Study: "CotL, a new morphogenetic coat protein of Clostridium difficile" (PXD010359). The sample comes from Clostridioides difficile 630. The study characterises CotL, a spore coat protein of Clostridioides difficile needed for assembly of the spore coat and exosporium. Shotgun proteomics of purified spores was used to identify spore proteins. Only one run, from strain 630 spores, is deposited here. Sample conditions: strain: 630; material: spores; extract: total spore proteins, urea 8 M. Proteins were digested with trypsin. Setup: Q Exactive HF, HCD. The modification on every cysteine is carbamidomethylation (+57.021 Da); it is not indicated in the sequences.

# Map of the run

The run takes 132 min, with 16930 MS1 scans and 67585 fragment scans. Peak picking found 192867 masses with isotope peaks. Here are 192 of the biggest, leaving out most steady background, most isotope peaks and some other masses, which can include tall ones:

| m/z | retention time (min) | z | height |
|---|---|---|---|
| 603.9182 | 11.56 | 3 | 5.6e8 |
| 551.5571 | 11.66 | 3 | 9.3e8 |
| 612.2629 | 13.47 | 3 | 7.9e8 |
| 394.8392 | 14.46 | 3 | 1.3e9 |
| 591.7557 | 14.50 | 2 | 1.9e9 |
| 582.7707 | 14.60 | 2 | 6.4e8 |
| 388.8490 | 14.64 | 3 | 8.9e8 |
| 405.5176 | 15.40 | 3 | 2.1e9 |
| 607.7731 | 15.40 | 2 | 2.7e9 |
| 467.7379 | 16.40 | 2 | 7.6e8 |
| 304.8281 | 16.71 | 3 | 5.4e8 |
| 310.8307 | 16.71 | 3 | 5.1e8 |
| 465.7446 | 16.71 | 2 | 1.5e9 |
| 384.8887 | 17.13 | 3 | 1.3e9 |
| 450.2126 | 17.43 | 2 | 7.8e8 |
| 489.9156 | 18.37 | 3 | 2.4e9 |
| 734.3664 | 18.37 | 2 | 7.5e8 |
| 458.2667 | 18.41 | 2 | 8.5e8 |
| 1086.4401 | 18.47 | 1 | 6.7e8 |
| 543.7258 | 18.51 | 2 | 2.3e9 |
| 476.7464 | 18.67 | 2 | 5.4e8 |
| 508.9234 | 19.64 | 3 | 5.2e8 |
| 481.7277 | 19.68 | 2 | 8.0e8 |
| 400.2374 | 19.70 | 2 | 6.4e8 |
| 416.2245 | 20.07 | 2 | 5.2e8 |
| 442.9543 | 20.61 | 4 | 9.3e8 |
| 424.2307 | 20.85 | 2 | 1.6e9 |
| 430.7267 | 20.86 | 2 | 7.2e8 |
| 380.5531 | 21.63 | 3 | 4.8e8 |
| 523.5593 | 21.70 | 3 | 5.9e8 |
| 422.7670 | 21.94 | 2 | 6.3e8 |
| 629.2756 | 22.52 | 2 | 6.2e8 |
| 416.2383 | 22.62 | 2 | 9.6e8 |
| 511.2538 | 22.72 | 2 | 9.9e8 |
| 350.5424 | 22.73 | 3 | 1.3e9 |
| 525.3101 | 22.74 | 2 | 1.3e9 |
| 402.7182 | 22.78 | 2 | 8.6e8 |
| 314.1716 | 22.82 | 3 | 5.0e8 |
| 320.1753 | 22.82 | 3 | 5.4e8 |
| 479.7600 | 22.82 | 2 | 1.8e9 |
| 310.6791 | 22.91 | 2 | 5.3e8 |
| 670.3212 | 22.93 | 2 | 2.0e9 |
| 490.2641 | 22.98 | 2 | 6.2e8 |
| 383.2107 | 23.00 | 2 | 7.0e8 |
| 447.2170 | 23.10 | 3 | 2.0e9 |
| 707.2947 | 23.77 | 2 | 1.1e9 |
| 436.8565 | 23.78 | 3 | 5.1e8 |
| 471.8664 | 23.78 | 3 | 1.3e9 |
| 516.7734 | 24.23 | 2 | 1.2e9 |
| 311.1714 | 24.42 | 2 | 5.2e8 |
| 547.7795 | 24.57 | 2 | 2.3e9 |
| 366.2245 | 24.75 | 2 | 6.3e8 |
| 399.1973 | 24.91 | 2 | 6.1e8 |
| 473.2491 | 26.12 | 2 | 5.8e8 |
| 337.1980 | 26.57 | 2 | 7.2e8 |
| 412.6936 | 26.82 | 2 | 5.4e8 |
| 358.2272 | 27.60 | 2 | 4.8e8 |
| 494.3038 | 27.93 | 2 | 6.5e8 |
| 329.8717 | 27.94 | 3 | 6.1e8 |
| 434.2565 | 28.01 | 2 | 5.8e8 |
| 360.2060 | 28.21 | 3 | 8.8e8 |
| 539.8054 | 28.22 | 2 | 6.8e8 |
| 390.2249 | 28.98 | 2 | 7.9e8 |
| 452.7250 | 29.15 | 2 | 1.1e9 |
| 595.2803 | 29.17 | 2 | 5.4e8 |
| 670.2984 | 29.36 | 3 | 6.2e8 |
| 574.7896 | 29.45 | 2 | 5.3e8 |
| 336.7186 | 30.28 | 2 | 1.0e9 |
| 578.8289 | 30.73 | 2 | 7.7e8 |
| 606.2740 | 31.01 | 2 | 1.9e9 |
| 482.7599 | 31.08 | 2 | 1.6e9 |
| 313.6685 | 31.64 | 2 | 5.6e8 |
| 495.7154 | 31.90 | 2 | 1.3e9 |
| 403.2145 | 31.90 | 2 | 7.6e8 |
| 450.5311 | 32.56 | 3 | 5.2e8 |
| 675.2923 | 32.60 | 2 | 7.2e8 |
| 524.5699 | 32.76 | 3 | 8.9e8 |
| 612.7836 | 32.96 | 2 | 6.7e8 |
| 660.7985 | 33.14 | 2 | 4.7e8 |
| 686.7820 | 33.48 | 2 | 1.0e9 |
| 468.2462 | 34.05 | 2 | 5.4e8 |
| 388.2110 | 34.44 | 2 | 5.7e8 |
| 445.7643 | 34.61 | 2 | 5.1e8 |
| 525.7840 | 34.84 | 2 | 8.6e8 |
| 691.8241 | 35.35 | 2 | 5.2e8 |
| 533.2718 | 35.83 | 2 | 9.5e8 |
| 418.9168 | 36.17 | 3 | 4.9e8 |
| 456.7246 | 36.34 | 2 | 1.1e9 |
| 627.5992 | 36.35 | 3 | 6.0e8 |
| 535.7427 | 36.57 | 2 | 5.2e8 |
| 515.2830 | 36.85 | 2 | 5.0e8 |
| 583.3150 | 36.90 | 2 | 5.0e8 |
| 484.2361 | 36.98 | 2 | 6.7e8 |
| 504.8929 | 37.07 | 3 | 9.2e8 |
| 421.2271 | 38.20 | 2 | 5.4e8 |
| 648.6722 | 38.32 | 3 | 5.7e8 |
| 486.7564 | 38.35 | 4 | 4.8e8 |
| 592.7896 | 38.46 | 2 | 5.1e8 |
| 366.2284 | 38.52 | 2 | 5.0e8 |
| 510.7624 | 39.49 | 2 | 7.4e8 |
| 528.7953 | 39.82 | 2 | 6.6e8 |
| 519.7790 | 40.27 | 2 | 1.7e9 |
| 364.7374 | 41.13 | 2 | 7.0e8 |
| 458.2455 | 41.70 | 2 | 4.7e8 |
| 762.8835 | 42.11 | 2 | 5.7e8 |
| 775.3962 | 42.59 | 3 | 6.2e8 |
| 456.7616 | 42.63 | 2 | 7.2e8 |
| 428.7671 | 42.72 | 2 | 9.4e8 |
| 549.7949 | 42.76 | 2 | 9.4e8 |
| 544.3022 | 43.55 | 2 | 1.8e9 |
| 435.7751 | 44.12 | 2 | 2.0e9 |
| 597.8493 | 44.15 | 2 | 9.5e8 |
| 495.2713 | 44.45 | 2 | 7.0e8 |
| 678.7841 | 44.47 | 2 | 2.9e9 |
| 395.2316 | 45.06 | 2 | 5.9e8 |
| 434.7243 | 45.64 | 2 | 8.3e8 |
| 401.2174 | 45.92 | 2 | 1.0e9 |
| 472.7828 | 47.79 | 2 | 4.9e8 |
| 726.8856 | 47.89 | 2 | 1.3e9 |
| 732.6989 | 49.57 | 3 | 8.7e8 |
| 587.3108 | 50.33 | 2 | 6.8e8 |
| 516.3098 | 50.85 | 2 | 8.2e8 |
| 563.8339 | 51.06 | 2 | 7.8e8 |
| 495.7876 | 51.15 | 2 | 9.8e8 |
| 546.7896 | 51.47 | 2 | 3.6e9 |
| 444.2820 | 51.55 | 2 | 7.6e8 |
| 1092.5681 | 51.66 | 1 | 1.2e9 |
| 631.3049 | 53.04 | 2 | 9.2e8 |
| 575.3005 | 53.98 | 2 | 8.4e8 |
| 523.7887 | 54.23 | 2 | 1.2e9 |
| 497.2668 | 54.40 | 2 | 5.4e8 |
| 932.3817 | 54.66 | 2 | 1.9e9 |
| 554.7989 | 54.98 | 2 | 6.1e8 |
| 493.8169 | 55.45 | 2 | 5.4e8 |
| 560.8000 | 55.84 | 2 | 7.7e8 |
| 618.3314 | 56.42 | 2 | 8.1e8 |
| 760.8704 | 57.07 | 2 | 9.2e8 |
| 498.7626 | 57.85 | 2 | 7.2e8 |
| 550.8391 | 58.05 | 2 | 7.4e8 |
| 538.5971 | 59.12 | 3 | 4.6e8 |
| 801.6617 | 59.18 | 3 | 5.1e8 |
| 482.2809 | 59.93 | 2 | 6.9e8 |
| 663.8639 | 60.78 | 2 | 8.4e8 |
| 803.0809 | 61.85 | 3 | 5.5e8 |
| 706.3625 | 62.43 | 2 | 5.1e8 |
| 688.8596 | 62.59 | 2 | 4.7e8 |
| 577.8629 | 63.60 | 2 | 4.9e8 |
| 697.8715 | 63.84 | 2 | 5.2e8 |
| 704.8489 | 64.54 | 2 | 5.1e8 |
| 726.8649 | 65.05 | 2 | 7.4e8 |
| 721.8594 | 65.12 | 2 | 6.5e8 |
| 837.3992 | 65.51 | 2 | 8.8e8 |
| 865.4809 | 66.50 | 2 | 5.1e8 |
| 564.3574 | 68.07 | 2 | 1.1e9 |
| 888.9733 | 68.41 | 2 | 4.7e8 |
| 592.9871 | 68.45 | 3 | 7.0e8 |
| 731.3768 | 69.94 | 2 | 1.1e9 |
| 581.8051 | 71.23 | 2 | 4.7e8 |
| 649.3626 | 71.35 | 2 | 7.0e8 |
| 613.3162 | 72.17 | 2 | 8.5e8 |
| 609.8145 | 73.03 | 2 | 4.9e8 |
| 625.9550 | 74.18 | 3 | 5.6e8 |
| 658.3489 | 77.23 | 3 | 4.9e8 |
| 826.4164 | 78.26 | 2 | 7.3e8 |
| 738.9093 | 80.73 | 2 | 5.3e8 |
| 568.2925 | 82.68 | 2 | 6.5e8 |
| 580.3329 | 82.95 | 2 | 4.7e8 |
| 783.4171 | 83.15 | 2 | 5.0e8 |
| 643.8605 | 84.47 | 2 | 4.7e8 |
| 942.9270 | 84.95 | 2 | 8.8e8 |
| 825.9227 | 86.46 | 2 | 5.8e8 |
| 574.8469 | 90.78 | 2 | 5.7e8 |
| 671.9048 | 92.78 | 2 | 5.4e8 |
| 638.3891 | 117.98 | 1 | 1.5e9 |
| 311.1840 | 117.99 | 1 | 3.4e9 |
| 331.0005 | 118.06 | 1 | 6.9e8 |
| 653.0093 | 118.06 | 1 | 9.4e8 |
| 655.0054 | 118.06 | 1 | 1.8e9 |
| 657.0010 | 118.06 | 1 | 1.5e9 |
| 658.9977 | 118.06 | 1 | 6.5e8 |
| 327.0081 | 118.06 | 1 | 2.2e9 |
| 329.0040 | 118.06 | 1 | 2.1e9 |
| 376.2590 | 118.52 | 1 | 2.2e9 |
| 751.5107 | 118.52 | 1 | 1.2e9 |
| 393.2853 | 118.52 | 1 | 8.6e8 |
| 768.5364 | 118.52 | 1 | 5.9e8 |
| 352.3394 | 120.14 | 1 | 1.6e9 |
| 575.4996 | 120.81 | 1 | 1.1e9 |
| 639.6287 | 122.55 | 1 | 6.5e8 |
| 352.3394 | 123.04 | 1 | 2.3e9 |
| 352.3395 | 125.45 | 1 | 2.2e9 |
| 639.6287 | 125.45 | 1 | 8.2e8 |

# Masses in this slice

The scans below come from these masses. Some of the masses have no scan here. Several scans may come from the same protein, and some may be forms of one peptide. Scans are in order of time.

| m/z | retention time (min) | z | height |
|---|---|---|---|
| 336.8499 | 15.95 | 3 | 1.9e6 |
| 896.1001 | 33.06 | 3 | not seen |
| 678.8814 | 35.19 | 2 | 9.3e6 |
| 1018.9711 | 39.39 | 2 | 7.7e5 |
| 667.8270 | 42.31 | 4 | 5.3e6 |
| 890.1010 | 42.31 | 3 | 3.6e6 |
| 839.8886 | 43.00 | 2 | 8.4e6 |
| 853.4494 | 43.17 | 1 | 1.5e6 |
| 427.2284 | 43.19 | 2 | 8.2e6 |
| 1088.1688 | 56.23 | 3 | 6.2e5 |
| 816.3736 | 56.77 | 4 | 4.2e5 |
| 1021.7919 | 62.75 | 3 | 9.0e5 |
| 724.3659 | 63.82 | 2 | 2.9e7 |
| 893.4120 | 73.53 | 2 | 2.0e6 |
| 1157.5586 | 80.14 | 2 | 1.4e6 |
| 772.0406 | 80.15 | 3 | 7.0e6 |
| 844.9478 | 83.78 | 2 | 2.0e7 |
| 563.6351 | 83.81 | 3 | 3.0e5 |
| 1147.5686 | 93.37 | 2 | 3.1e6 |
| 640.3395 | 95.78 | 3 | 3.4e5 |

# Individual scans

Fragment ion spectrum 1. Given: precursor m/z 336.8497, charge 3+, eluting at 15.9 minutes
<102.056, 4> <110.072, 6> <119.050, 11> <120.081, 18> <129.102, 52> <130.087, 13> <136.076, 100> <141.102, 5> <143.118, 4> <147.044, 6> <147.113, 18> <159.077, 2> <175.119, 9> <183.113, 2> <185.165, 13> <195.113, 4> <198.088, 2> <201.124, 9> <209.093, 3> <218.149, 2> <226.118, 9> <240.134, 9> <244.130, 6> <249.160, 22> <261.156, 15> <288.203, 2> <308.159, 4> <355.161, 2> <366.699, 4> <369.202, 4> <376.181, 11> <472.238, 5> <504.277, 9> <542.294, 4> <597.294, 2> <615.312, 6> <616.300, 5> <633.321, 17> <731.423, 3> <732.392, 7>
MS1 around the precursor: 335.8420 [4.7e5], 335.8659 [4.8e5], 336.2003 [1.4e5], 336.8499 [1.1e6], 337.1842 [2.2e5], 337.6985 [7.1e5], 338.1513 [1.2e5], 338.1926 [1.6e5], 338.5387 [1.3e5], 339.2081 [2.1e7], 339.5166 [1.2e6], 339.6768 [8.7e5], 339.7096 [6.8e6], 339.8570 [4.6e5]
Fragment assignments:
imm. E 102.056
y1-H2O 129.102
y1-NH3 130.087
imm. Y 136.076
y1 147.113
y2-NH3 244.130
a2 249.160
y2 261.156
y5-H2O++ 308.159
y6++ 366.699
y3 376.181
internal-VEKD 472.238
y4 504.277
y5-H2O 615.312
y5-NH3 616.300
y5 633.321
y6 732.392
Possible sequences: {"YIVEKDNK": "99%"}

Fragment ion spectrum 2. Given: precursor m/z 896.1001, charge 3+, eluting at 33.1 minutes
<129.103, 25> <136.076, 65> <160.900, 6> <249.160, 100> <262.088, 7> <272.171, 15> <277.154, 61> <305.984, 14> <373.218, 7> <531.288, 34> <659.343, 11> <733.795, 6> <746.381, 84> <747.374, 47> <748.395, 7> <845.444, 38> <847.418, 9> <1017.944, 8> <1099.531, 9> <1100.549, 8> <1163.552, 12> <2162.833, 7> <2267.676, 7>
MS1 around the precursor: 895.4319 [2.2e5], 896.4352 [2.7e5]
Fragment assignments:
imm. Y 136.076
a2 249.160
internal-NM[Oxidation] 262.088
y2 272.171
b2 277.154
y3 373.218
y5 531.288
y6 659.343
y7 746.381
b6 748.395
y8 845.444
y19-NH3++ 1017.944
y11 1163.552
Possible sequences: {"YIVEKDNKSDDLTGNM[Oxidation]VSQGTTPR isolated at M+2": "85%"}

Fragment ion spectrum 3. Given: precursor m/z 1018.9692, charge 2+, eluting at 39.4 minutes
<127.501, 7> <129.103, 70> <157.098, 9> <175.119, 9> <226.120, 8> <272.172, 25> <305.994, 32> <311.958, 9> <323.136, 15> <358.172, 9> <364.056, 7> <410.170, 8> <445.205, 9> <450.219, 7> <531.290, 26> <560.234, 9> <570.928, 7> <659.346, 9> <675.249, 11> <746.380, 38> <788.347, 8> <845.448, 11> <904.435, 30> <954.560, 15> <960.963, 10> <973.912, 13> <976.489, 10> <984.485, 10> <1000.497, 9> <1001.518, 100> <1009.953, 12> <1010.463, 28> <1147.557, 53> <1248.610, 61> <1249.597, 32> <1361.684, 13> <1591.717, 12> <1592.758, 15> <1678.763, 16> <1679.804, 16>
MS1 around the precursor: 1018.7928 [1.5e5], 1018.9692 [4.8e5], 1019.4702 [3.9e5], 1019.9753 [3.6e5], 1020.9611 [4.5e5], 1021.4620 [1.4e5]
Fragment assignments:
y1 175.119
y2 272.172
b3 358.172
b4 445.205
y5 531.290
b5 560.234
y6 659.346
b6 675.249
y7 746.380
b7 788.347
y8 845.448
y18++ 960.963
y9 976.489
precursor-NH3++ 1009.953
precursor-NH3++ M+1 1010.463
y11 1147.557
y12 1248.610
y13 1361.684
y16 1678.763
Possible sequences: {"DNKSDDLTGNMVSQGTTPR isolated at M+1": "99%"}

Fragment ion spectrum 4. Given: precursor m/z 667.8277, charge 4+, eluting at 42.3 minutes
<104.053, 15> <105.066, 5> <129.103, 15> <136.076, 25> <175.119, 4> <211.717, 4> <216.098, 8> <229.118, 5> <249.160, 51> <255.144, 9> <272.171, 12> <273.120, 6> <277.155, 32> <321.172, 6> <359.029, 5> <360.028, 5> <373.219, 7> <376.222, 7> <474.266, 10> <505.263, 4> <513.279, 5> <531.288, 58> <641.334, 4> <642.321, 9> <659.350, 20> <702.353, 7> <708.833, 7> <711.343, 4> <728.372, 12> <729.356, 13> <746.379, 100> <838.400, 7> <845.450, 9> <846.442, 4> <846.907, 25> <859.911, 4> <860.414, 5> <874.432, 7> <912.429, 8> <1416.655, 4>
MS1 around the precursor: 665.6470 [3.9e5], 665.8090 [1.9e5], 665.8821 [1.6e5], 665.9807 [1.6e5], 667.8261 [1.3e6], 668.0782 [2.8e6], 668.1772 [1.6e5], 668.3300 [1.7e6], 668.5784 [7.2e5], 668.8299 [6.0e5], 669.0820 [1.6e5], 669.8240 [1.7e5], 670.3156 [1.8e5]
Fragment assignments:
imm. M 104.053
imm. Y 136.076
y1 175.119
internal-SQ 216.098
internal-VE 229.118
a2 249.160
y2-NH3 255.144
y2 272.171
internal-TGN 273.120
b2 277.155
y6-H2O++ 321.172
y3 373.219
b3 376.222
y4 474.266
b4 505.263
y5-H2O 513.279
y5 531.288
y6-H2O 641.334
y6-NH3 642.321
y6 659.350
y7-H2O 728.372
y7-NH3 729.356
y7 746.379
b15-NH3++ 838.400
y8 845.450
b15++ 846.907
b16++ 912.429
Possible sequences: {"YIVEKDNKSDDLTGNMVSQGTTPR": "99%"}

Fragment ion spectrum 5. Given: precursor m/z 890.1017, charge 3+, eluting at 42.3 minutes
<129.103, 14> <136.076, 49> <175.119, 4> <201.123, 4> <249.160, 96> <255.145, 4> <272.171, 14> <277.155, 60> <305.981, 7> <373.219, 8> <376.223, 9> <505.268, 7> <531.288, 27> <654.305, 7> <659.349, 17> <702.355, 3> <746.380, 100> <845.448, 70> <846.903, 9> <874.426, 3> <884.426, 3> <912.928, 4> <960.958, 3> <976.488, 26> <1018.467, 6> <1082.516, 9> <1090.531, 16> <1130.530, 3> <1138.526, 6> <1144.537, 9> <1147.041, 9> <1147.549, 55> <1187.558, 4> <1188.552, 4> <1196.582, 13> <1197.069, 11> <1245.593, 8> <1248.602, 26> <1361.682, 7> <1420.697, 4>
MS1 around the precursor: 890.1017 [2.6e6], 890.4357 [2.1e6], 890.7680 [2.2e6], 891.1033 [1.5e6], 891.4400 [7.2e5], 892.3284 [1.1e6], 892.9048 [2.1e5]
The same neutral mass as scan 4, in a different charge state and at about the same time. Recurring here: that scan's b15++, y1, y2, y3, y5, y6, y7 and y8.
Fragment assignments:
imm. Y 136.076
y1 175.119
a2 249.160
y2-NH3 255.145
y2 272.171
b2 277.155
y3 373.219
b3 376.223
b4 505.268
y5 531.288
b11++ 654.305
y6 659.349
y7 746.380
y8 845.448
b15++ 846.903
precursor-NH3+++ 884.426
y18++ 960.958
y9 976.488
y19++ 1018.467
y20++ 1082.516
y10 1090.531
y11-NH3 1130.530
y21-NH3++ 1138.526
y21++ 1147.041
y11 1147.549
y22-H2O++ 1187.558
y22++ 1196.582
y12 1248.602
y13 1361.682
b12 1420.697
Possible sequences: {"YIVEKDNKSDDLTGNMVSQGTTPR": "99%"}

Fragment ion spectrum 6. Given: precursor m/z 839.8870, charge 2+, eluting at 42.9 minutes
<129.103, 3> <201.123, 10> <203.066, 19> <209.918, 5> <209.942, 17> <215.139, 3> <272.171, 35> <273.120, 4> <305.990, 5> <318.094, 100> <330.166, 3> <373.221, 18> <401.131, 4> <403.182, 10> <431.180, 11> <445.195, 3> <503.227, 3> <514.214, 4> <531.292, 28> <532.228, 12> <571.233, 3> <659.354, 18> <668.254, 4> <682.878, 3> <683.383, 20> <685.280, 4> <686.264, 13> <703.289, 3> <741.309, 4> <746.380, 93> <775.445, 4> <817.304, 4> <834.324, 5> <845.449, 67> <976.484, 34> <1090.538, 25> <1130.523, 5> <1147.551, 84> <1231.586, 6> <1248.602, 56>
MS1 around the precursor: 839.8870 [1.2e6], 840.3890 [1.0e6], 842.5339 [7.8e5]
Relative to scan 4, the neutral mass is about 989.52 Da lighter. Shared peaks include scan 4's y2, y3, y5, y6, y7 and y8.
Fragment assignments:
b2 203.066
internal-LT 215.139
y2 272.171
internal-TGN 273.120
b3 318.094
internal-DLT 330.166
y3 373.221
a4 403.182
b4 431.180
internal-DDLT 445.195
b5-H2O 514.214
y5 531.292
b5 532.228
b6-H2O 571.233
y6 659.354
b7-H2O 685.280
b7-NH3 686.264
b7 703.289
y7 746.380
b8-NH3 817.304
b8 834.324
y8 845.449
y9 976.484
y10 1090.538
y11-NH3 1130.523
y11 1147.551
y12-NH3 1231.586
y12 1248.602
Possible sequences: {"SDDLTGNMVSQGTTPR": "99%"}

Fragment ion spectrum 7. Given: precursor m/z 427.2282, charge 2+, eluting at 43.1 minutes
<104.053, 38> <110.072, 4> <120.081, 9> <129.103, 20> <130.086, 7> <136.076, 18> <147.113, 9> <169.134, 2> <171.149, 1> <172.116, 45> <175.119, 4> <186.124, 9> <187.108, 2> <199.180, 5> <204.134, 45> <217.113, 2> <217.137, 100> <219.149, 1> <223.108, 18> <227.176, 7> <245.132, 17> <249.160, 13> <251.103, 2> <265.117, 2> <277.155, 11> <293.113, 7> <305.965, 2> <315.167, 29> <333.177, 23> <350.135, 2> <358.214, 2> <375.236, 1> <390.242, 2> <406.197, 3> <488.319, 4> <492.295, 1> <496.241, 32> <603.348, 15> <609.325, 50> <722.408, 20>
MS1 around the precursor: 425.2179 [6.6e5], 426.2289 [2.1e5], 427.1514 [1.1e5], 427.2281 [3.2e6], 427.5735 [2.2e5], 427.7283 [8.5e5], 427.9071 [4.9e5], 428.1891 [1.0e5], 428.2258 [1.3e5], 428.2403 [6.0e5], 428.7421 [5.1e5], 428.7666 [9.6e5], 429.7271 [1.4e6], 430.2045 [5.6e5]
Fragment assignments:
imm. M 104.053
y1-H2O 129.103
y1-NH3 130.086
imm. Y 136.076
y1 147.113
y2-H2O 186.124
y2-NH3 187.108
internal-LL-CO 199.180
y2 204.134
a2 217.137
internal-LL 227.176
b2 245.132
internal-LY-CO 249.160
internal-YE-CO 265.117
internal-LY 277.155
internal-YE 293.113
y3-H2O 315.167
y3 333.177
internal-YEG 350.135
b3 358.214
internal-LLY 390.242
internal-LYE 406.197
y4 496.241
y5 609.325
y6 722.408
Possible sequences: {"MLLYEGK": "99%"}

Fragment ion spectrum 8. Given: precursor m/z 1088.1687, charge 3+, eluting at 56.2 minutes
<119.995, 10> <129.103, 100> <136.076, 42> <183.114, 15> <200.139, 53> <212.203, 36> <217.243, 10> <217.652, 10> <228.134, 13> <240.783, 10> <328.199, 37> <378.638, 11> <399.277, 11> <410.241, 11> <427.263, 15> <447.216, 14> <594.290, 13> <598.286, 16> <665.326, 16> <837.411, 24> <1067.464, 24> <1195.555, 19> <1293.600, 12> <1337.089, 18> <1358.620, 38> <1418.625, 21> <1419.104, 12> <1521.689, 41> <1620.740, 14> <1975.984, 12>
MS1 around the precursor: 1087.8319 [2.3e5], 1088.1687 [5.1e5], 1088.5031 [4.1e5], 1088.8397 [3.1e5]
Fragment assignments:
y1-H2O 129.103
imm. Y 136.076
b2-NH3 183.114
b2 200.139
internal-QV 228.134
b3 328.199
b4-NH3 410.241
b4 427.263
y4 447.216
y5 594.290
y11++ 598.286
y6 665.326
y8 837.411
y10 1067.464
y11 1195.555
y12 1358.620
y13 1521.689
y14 1620.740
Possible sequences: {"AKQVYSTDNENEYVVYYKDDATAFNGEK isolated at M+1": "55%", "AKQVYSTDNEN[Deamidated]EYVVYYKDDATAFNGEK": "20%", "AKQVYSTDN[Deamidated]ENEYVVYYKDDATAFNGEK": "15%"}

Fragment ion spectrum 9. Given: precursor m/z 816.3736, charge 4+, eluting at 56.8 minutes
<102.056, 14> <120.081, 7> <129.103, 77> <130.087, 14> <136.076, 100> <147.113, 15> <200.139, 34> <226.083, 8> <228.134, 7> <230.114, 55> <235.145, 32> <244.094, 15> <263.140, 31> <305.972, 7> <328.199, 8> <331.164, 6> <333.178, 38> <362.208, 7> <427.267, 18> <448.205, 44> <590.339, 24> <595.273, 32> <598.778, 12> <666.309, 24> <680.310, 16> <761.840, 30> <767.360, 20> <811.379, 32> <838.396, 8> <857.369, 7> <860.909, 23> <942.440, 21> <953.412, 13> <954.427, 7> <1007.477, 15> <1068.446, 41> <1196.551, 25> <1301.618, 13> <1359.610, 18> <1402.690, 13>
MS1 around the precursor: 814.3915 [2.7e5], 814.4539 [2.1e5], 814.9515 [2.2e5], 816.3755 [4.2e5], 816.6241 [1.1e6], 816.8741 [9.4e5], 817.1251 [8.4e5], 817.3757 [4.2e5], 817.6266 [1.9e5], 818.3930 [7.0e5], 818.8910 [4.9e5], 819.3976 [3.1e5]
Fragment assignments:
imm. E 102.056
imm. F 120.081
y1-H2O 129.103
y1-NH3 130.087
imm. Y 136.076
y1 147.113
b2 200.139
internal-NE-H2O 226.083
internal-QV 228.134
internal-VY-CO 235.145
internal-NE 244.094
internal-VY 263.140
b3 328.199
y3 333.178
internal-YVV 362.208
b4 427.267
y4 448.205
y5 595.273
y11++ 598.778
y6 666.309
y12++ 680.310
y13++ 761.840
y7 767.360
y14++ 811.379
y8 838.396
y15++ 860.909
y16++ 942.440
b9 1007.477
y10 1068.446
y11 1196.551
y12 1359.610
Possible sequences: {"AKQVYSTDNENEYVVYYKDDATAFN[Deamidated]GEK": "99%"}

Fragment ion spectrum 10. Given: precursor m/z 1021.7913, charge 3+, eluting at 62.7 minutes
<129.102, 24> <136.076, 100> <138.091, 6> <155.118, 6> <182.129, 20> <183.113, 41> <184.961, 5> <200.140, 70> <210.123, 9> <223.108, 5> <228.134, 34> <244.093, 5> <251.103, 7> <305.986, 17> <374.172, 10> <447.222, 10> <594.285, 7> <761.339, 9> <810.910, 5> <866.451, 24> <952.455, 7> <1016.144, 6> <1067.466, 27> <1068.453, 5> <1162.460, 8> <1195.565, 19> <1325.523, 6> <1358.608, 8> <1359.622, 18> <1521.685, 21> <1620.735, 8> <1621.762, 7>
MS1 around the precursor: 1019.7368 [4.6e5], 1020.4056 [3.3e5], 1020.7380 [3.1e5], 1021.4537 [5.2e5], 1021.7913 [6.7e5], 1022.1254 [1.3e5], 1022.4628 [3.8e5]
Fragment assignments:
y1-H2O 129.102
imm. Y 136.076
a2 200.140
b2-H2O 210.123
internal-YS-CO 223.108
b2 228.134
internal-NE 244.093
internal-YS 251.103
b3-NH3 374.172
y4 447.222
y5 594.285
y13++ 761.339
y9 952.455
y10 1067.466
b10-H2O 1162.460
y11 1195.565
b11-H2O 1325.523
y12 1358.608
y12 M+1 1359.622
y13 1521.685
y14 1620.735
Possible sequences: {"QVYSTDNENEYVVYYKDDATAFNGEK isolated at M+1": "90%"}

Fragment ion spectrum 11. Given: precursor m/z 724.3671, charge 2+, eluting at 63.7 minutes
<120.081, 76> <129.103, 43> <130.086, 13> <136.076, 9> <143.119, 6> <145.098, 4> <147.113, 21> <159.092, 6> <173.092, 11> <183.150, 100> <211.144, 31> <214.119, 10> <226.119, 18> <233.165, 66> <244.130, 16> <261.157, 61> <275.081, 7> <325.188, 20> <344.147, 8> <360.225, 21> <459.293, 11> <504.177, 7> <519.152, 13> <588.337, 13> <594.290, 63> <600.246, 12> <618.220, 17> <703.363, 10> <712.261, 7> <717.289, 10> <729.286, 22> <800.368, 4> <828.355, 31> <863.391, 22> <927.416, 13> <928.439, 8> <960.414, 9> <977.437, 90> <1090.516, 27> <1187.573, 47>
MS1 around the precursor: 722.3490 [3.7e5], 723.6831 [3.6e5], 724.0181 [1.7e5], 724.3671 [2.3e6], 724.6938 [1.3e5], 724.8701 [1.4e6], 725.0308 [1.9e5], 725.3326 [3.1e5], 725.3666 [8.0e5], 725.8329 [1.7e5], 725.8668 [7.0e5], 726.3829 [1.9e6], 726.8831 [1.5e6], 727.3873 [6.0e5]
Fragment assignments:
imm. F 120.081
y1-H2O 129.103
y1-NH3 130.086
y1 147.113
internal-PI-CO 183.150
internal-PI 211.144
internal-VN 214.119
a2 233.165
y2-NH3 244.130
b2 261.157
internal-NC 275.081
internal-PIN 325.188
internal-DEV 344.147
y3 360.225
y4 459.293
internal-CDEV 504.177
internal-NCDE 519.152
y5 588.337
y10++ 594.290
internal-PINCD 600.246
y6 703.363
internal-PINCDE 729.286
y7 863.391
y8-NH3 960.414
y8 977.437
y9 1090.516
b10 1187.573
Possible sequences: {"LFPINCDEVVNK": "99%"}

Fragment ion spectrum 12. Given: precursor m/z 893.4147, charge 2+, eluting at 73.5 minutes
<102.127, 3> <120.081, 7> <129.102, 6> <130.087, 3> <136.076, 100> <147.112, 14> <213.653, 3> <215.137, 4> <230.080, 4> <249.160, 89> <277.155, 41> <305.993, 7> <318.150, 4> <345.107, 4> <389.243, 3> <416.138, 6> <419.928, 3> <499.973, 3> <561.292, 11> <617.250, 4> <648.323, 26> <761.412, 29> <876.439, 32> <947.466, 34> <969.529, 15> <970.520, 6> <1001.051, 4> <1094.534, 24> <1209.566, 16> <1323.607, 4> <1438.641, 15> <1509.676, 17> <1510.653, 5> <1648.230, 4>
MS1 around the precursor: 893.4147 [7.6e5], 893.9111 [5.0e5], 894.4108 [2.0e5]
Fragment assignments:
imm. F 120.081
y1-H2O 129.102
y1-NH3 130.087
imm. Y 136.076
y1 147.112
internal-DN 230.080
a2 249.160
b2 277.155
internal-DND 345.107
y3 389.243
y5 561.292
y6 648.323
y7 761.412
y8 876.439
y9 947.466
y10 1094.534
y11 1209.566
y12 1323.607
y13 1438.641
y14 1509.676
Possible sequences: {"YLADNDFADLSGDELK": "99%"}

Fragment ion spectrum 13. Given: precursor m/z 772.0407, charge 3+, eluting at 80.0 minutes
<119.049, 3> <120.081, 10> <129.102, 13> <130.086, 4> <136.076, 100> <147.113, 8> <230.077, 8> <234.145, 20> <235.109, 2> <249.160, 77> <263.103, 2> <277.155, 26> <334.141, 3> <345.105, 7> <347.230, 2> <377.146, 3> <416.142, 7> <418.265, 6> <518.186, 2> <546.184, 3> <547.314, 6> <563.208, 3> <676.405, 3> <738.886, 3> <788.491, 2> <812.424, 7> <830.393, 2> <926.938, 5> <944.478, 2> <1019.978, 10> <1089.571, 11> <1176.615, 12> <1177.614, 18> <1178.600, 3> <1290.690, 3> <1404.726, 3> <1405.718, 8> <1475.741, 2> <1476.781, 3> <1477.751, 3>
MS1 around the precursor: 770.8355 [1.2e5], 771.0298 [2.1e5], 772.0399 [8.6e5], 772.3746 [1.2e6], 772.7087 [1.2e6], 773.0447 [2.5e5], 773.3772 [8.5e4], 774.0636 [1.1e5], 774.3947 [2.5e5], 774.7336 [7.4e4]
Relative to scan 12, this peptide measures about 528.29 Da heavier. Recurring here: that scan's b2 and y1. Shifted by that mass: that scan's y5 to 1089.571 (y10 here), y6 to 1176.615 (y11 here), y8 to 1404.726 (y13 here), y9 to 1475.741 (y14 here).
Fragment assignments:
imm. F 120.081
y1-H2O 129.102
y1-NH3 130.086
imm. Y 136.076
y1 147.113
internal-DN 230.077
y2 234.145
internal-DF-CO 235.109
a2 249.160
internal-DF 263.103
b2 277.155
internal-DFA 334.141
internal-DND 345.105
y3 347.230
internal-NDF 377.146
internal-ADND 416.142
y4 418.265
y5 547.314
y7 788.491
y10 1089.571
y11 1176.615
y11 M+1 1177.614
y13 1404.726
y14 1475.741
Possible sequences: {"YLADNDFADLSGDELKEAISK": "99%"}

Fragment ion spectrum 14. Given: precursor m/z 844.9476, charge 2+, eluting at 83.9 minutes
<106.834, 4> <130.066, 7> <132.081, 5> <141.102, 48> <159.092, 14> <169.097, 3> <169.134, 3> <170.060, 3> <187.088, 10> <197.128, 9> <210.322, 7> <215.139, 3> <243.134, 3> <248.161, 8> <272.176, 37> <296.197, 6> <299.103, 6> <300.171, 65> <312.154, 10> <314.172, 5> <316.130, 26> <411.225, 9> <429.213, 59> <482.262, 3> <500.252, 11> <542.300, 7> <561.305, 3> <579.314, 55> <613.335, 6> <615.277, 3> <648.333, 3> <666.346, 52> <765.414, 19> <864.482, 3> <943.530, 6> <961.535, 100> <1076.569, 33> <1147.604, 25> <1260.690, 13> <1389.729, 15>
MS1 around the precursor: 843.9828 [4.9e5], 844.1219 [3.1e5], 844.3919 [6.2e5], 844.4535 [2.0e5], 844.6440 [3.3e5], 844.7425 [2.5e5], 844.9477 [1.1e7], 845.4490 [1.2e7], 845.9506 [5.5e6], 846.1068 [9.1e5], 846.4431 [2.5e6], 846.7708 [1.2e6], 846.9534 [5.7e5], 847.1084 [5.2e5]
Fragment assignments:
internal-PA-CO 141.102
imm. W 159.092
internal-PA 169.097
internal-PV-CO 169.134
internal-PV 197.128
internal-EL-CO 215.139
internal-EL 243.134
y2 248.161
a2 272.176
internal-PVV 296.197
b2 300.171
internal-DPV 312.154
internal-ELA 314.172
internal-WE 316.130
y3 411.225
b3 429.213
y4 482.262
internal-WELA 500.252
b4 542.300
y5-H2O 561.305
y5 579.314
b5 613.335
y6-H2O 648.333
y6 666.346
y7 765.414
y8 864.482
y9-H2O 943.530
y9 961.535
y10 1076.569
y11 1147.604
y12 1260.690
y13 1389.729
Possible sequences: {"IWELADPVVSPAYTK": "99%"}

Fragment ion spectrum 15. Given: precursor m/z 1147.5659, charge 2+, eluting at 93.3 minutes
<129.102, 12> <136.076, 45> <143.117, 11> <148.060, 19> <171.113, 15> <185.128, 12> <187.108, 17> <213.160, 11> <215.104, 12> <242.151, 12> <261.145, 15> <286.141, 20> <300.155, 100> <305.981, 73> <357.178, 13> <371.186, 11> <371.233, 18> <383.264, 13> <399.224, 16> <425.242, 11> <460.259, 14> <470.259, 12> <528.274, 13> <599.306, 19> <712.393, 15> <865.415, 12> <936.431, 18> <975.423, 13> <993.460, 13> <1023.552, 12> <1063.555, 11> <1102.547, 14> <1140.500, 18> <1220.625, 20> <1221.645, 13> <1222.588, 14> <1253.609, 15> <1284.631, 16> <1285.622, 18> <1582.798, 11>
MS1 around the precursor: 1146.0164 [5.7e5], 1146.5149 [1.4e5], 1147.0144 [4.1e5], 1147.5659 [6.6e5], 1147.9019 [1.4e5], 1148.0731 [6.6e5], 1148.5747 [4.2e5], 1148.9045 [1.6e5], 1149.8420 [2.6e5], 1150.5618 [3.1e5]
Fragment assignments:
imm. Y 136.076
internal-VA-CO 143.117
y1 148.060
internal-VA 171.113
b2 185.128
internal-DV-CO 187.108
internal-DV 215.104
internal-AGL 242.151
y2 261.145
internal-ADV 286.141
b3 300.155
internal-ADVA 357.178
y4-H2O 371.186
b4 399.224
b5 470.259
b6 599.306
b7 712.393
b10-H2O 1023.552
y10 1140.500
y11 1253.609
Possible sequences: {"LADVAELDTLLSDKEYEAGLE": "99%"}

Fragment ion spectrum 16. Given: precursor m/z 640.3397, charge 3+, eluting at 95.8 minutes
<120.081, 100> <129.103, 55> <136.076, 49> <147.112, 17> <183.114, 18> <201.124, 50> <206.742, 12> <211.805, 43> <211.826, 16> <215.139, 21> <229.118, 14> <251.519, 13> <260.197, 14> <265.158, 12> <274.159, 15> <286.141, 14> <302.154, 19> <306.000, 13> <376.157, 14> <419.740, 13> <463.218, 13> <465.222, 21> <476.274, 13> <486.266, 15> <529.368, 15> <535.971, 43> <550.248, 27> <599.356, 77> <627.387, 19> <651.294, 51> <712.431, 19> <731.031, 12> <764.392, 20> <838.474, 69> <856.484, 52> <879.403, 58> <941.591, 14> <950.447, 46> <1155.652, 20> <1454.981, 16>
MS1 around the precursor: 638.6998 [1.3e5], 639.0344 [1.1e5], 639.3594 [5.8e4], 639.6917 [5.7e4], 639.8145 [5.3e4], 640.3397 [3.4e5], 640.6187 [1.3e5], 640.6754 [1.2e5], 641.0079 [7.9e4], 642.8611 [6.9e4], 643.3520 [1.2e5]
Fragment assignments:
y1-H2O 129.103
y1 147.112
internal-SL-H2O 183.114
internal-SL 201.124
internal-LT 215.139
internal-DL 229.118
b8-H2O++ 419.740
y5 463.218
b4 486.266
y6 550.248
b5 599.356
y7 651.294
b6 712.431
y8 764.392
b8-H2O 838.474
b8 856.484
y9 879.403
y10 950.447
b11 1155.652
Possible sequences: {"RLTDLIGSLADLTSGSGDK": "99%"}

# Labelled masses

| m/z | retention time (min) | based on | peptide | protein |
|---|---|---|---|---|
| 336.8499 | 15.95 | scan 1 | YIVEKDNK | Coenzyme F420:L-glutamate ligase-like domain-containing protein (Q187R2) |
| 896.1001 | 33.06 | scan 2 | YIVEKDNKSDDLTGNM[Oxidation]VSQGTTPR isolated at M+2 | Coenzyme F420:L-glutamate ligase-like domain-containing protein (Q187R2) |
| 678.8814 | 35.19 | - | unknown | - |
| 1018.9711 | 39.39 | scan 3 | DNKSDDLTGNMVSQGTTPR isolated at M+1 | Coenzyme F420:L-glutamate ligase-like domain-containing protein (Q187R2) |
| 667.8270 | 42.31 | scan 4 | YIVEKDNKSDDLTGNMVSQGTTPR | Coenzyme F420:L-glutamate ligase-like domain-containing protein (Q187R2) |
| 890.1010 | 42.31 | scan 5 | YIVEKDNKSDDLTGNMVSQGTTPR | Coenzyme F420:L-glutamate ligase-like domain-containing protein (Q187R2) |
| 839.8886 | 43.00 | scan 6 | SDDLTGNMVSQGTTPR | Coenzyme F420:L-glutamate ligase-like domain-containing protein (Q187R2) |
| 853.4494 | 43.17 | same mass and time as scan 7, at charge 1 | MLLYEGK | purC |
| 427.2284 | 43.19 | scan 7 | MLLYEGK | purC |
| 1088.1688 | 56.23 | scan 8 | AKQVYSTDNENEYVVYYKDDATAFNGEK isolated at M+1 (uncertain) | purC |
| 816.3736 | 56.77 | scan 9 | AKQVYSTDNENEYVVYYKDDATAFN[Deamidated]GEK | purC |
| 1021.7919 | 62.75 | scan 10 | QVYSTDNENEYVVYYKDDATAFNGEK isolated at M+1 | purC |
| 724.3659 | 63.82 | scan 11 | LFPINCDEVVNK | Coenzyme F420:L-glutamate ligase-like domain-containing protein (Q187R2) |
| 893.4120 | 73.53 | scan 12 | YLADNDFADLSGDELK | Coenzyme F420:L-glutamate ligase-like domain-containing protein (Q187R2) |
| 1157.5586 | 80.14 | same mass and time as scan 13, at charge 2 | YLADNDFADLSGDELKEAISK | Coenzyme F420:L-glutamate ligase-like domain-containing protein (Q187R2) |
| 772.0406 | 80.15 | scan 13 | YLADNDFADLSGDELKEAISK | Coenzyme F420:L-glutamate ligase-like domain-containing protein (Q187R2) |
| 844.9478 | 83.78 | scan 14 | IWELADPVVSPAYTK | Coenzyme F420:L-glutamate ligase-like domain-containing protein (Q187R2) |
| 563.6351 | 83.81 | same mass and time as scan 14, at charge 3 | IWELADPVVSPAYTK | Coenzyme F420:L-glutamate ligase-like domain-containing protein (Q187R2) |
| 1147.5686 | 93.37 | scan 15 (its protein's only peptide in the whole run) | LADVAELDTLLSDKEYEAGLE | gcvH (rests on one peptide) |
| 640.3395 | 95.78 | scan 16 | RLTDLIGSLADLTSGSGDK | Coenzyme F420:L-glutamate ligase-like domain-containing protein (Q187R2) |

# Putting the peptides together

- Scans 1, 2, 3, 4, 5, 6, 11, 12, 13, 14 and 16: 9 peptides of Coenzyme F420:L-glutamate ligase-like domain-containing protein (CD630_19530, Q187R2). These scans cover residues 252-263, 293-307 and 320-383 of its 399 residues.
- Scans 7, 8, 9 and 10: 3 peptides of Phosphoribosylaminoimidazole-succinocarboxamide synthase (purC, Q18CV5). These scans cover residues 1-35 of its 232 residues.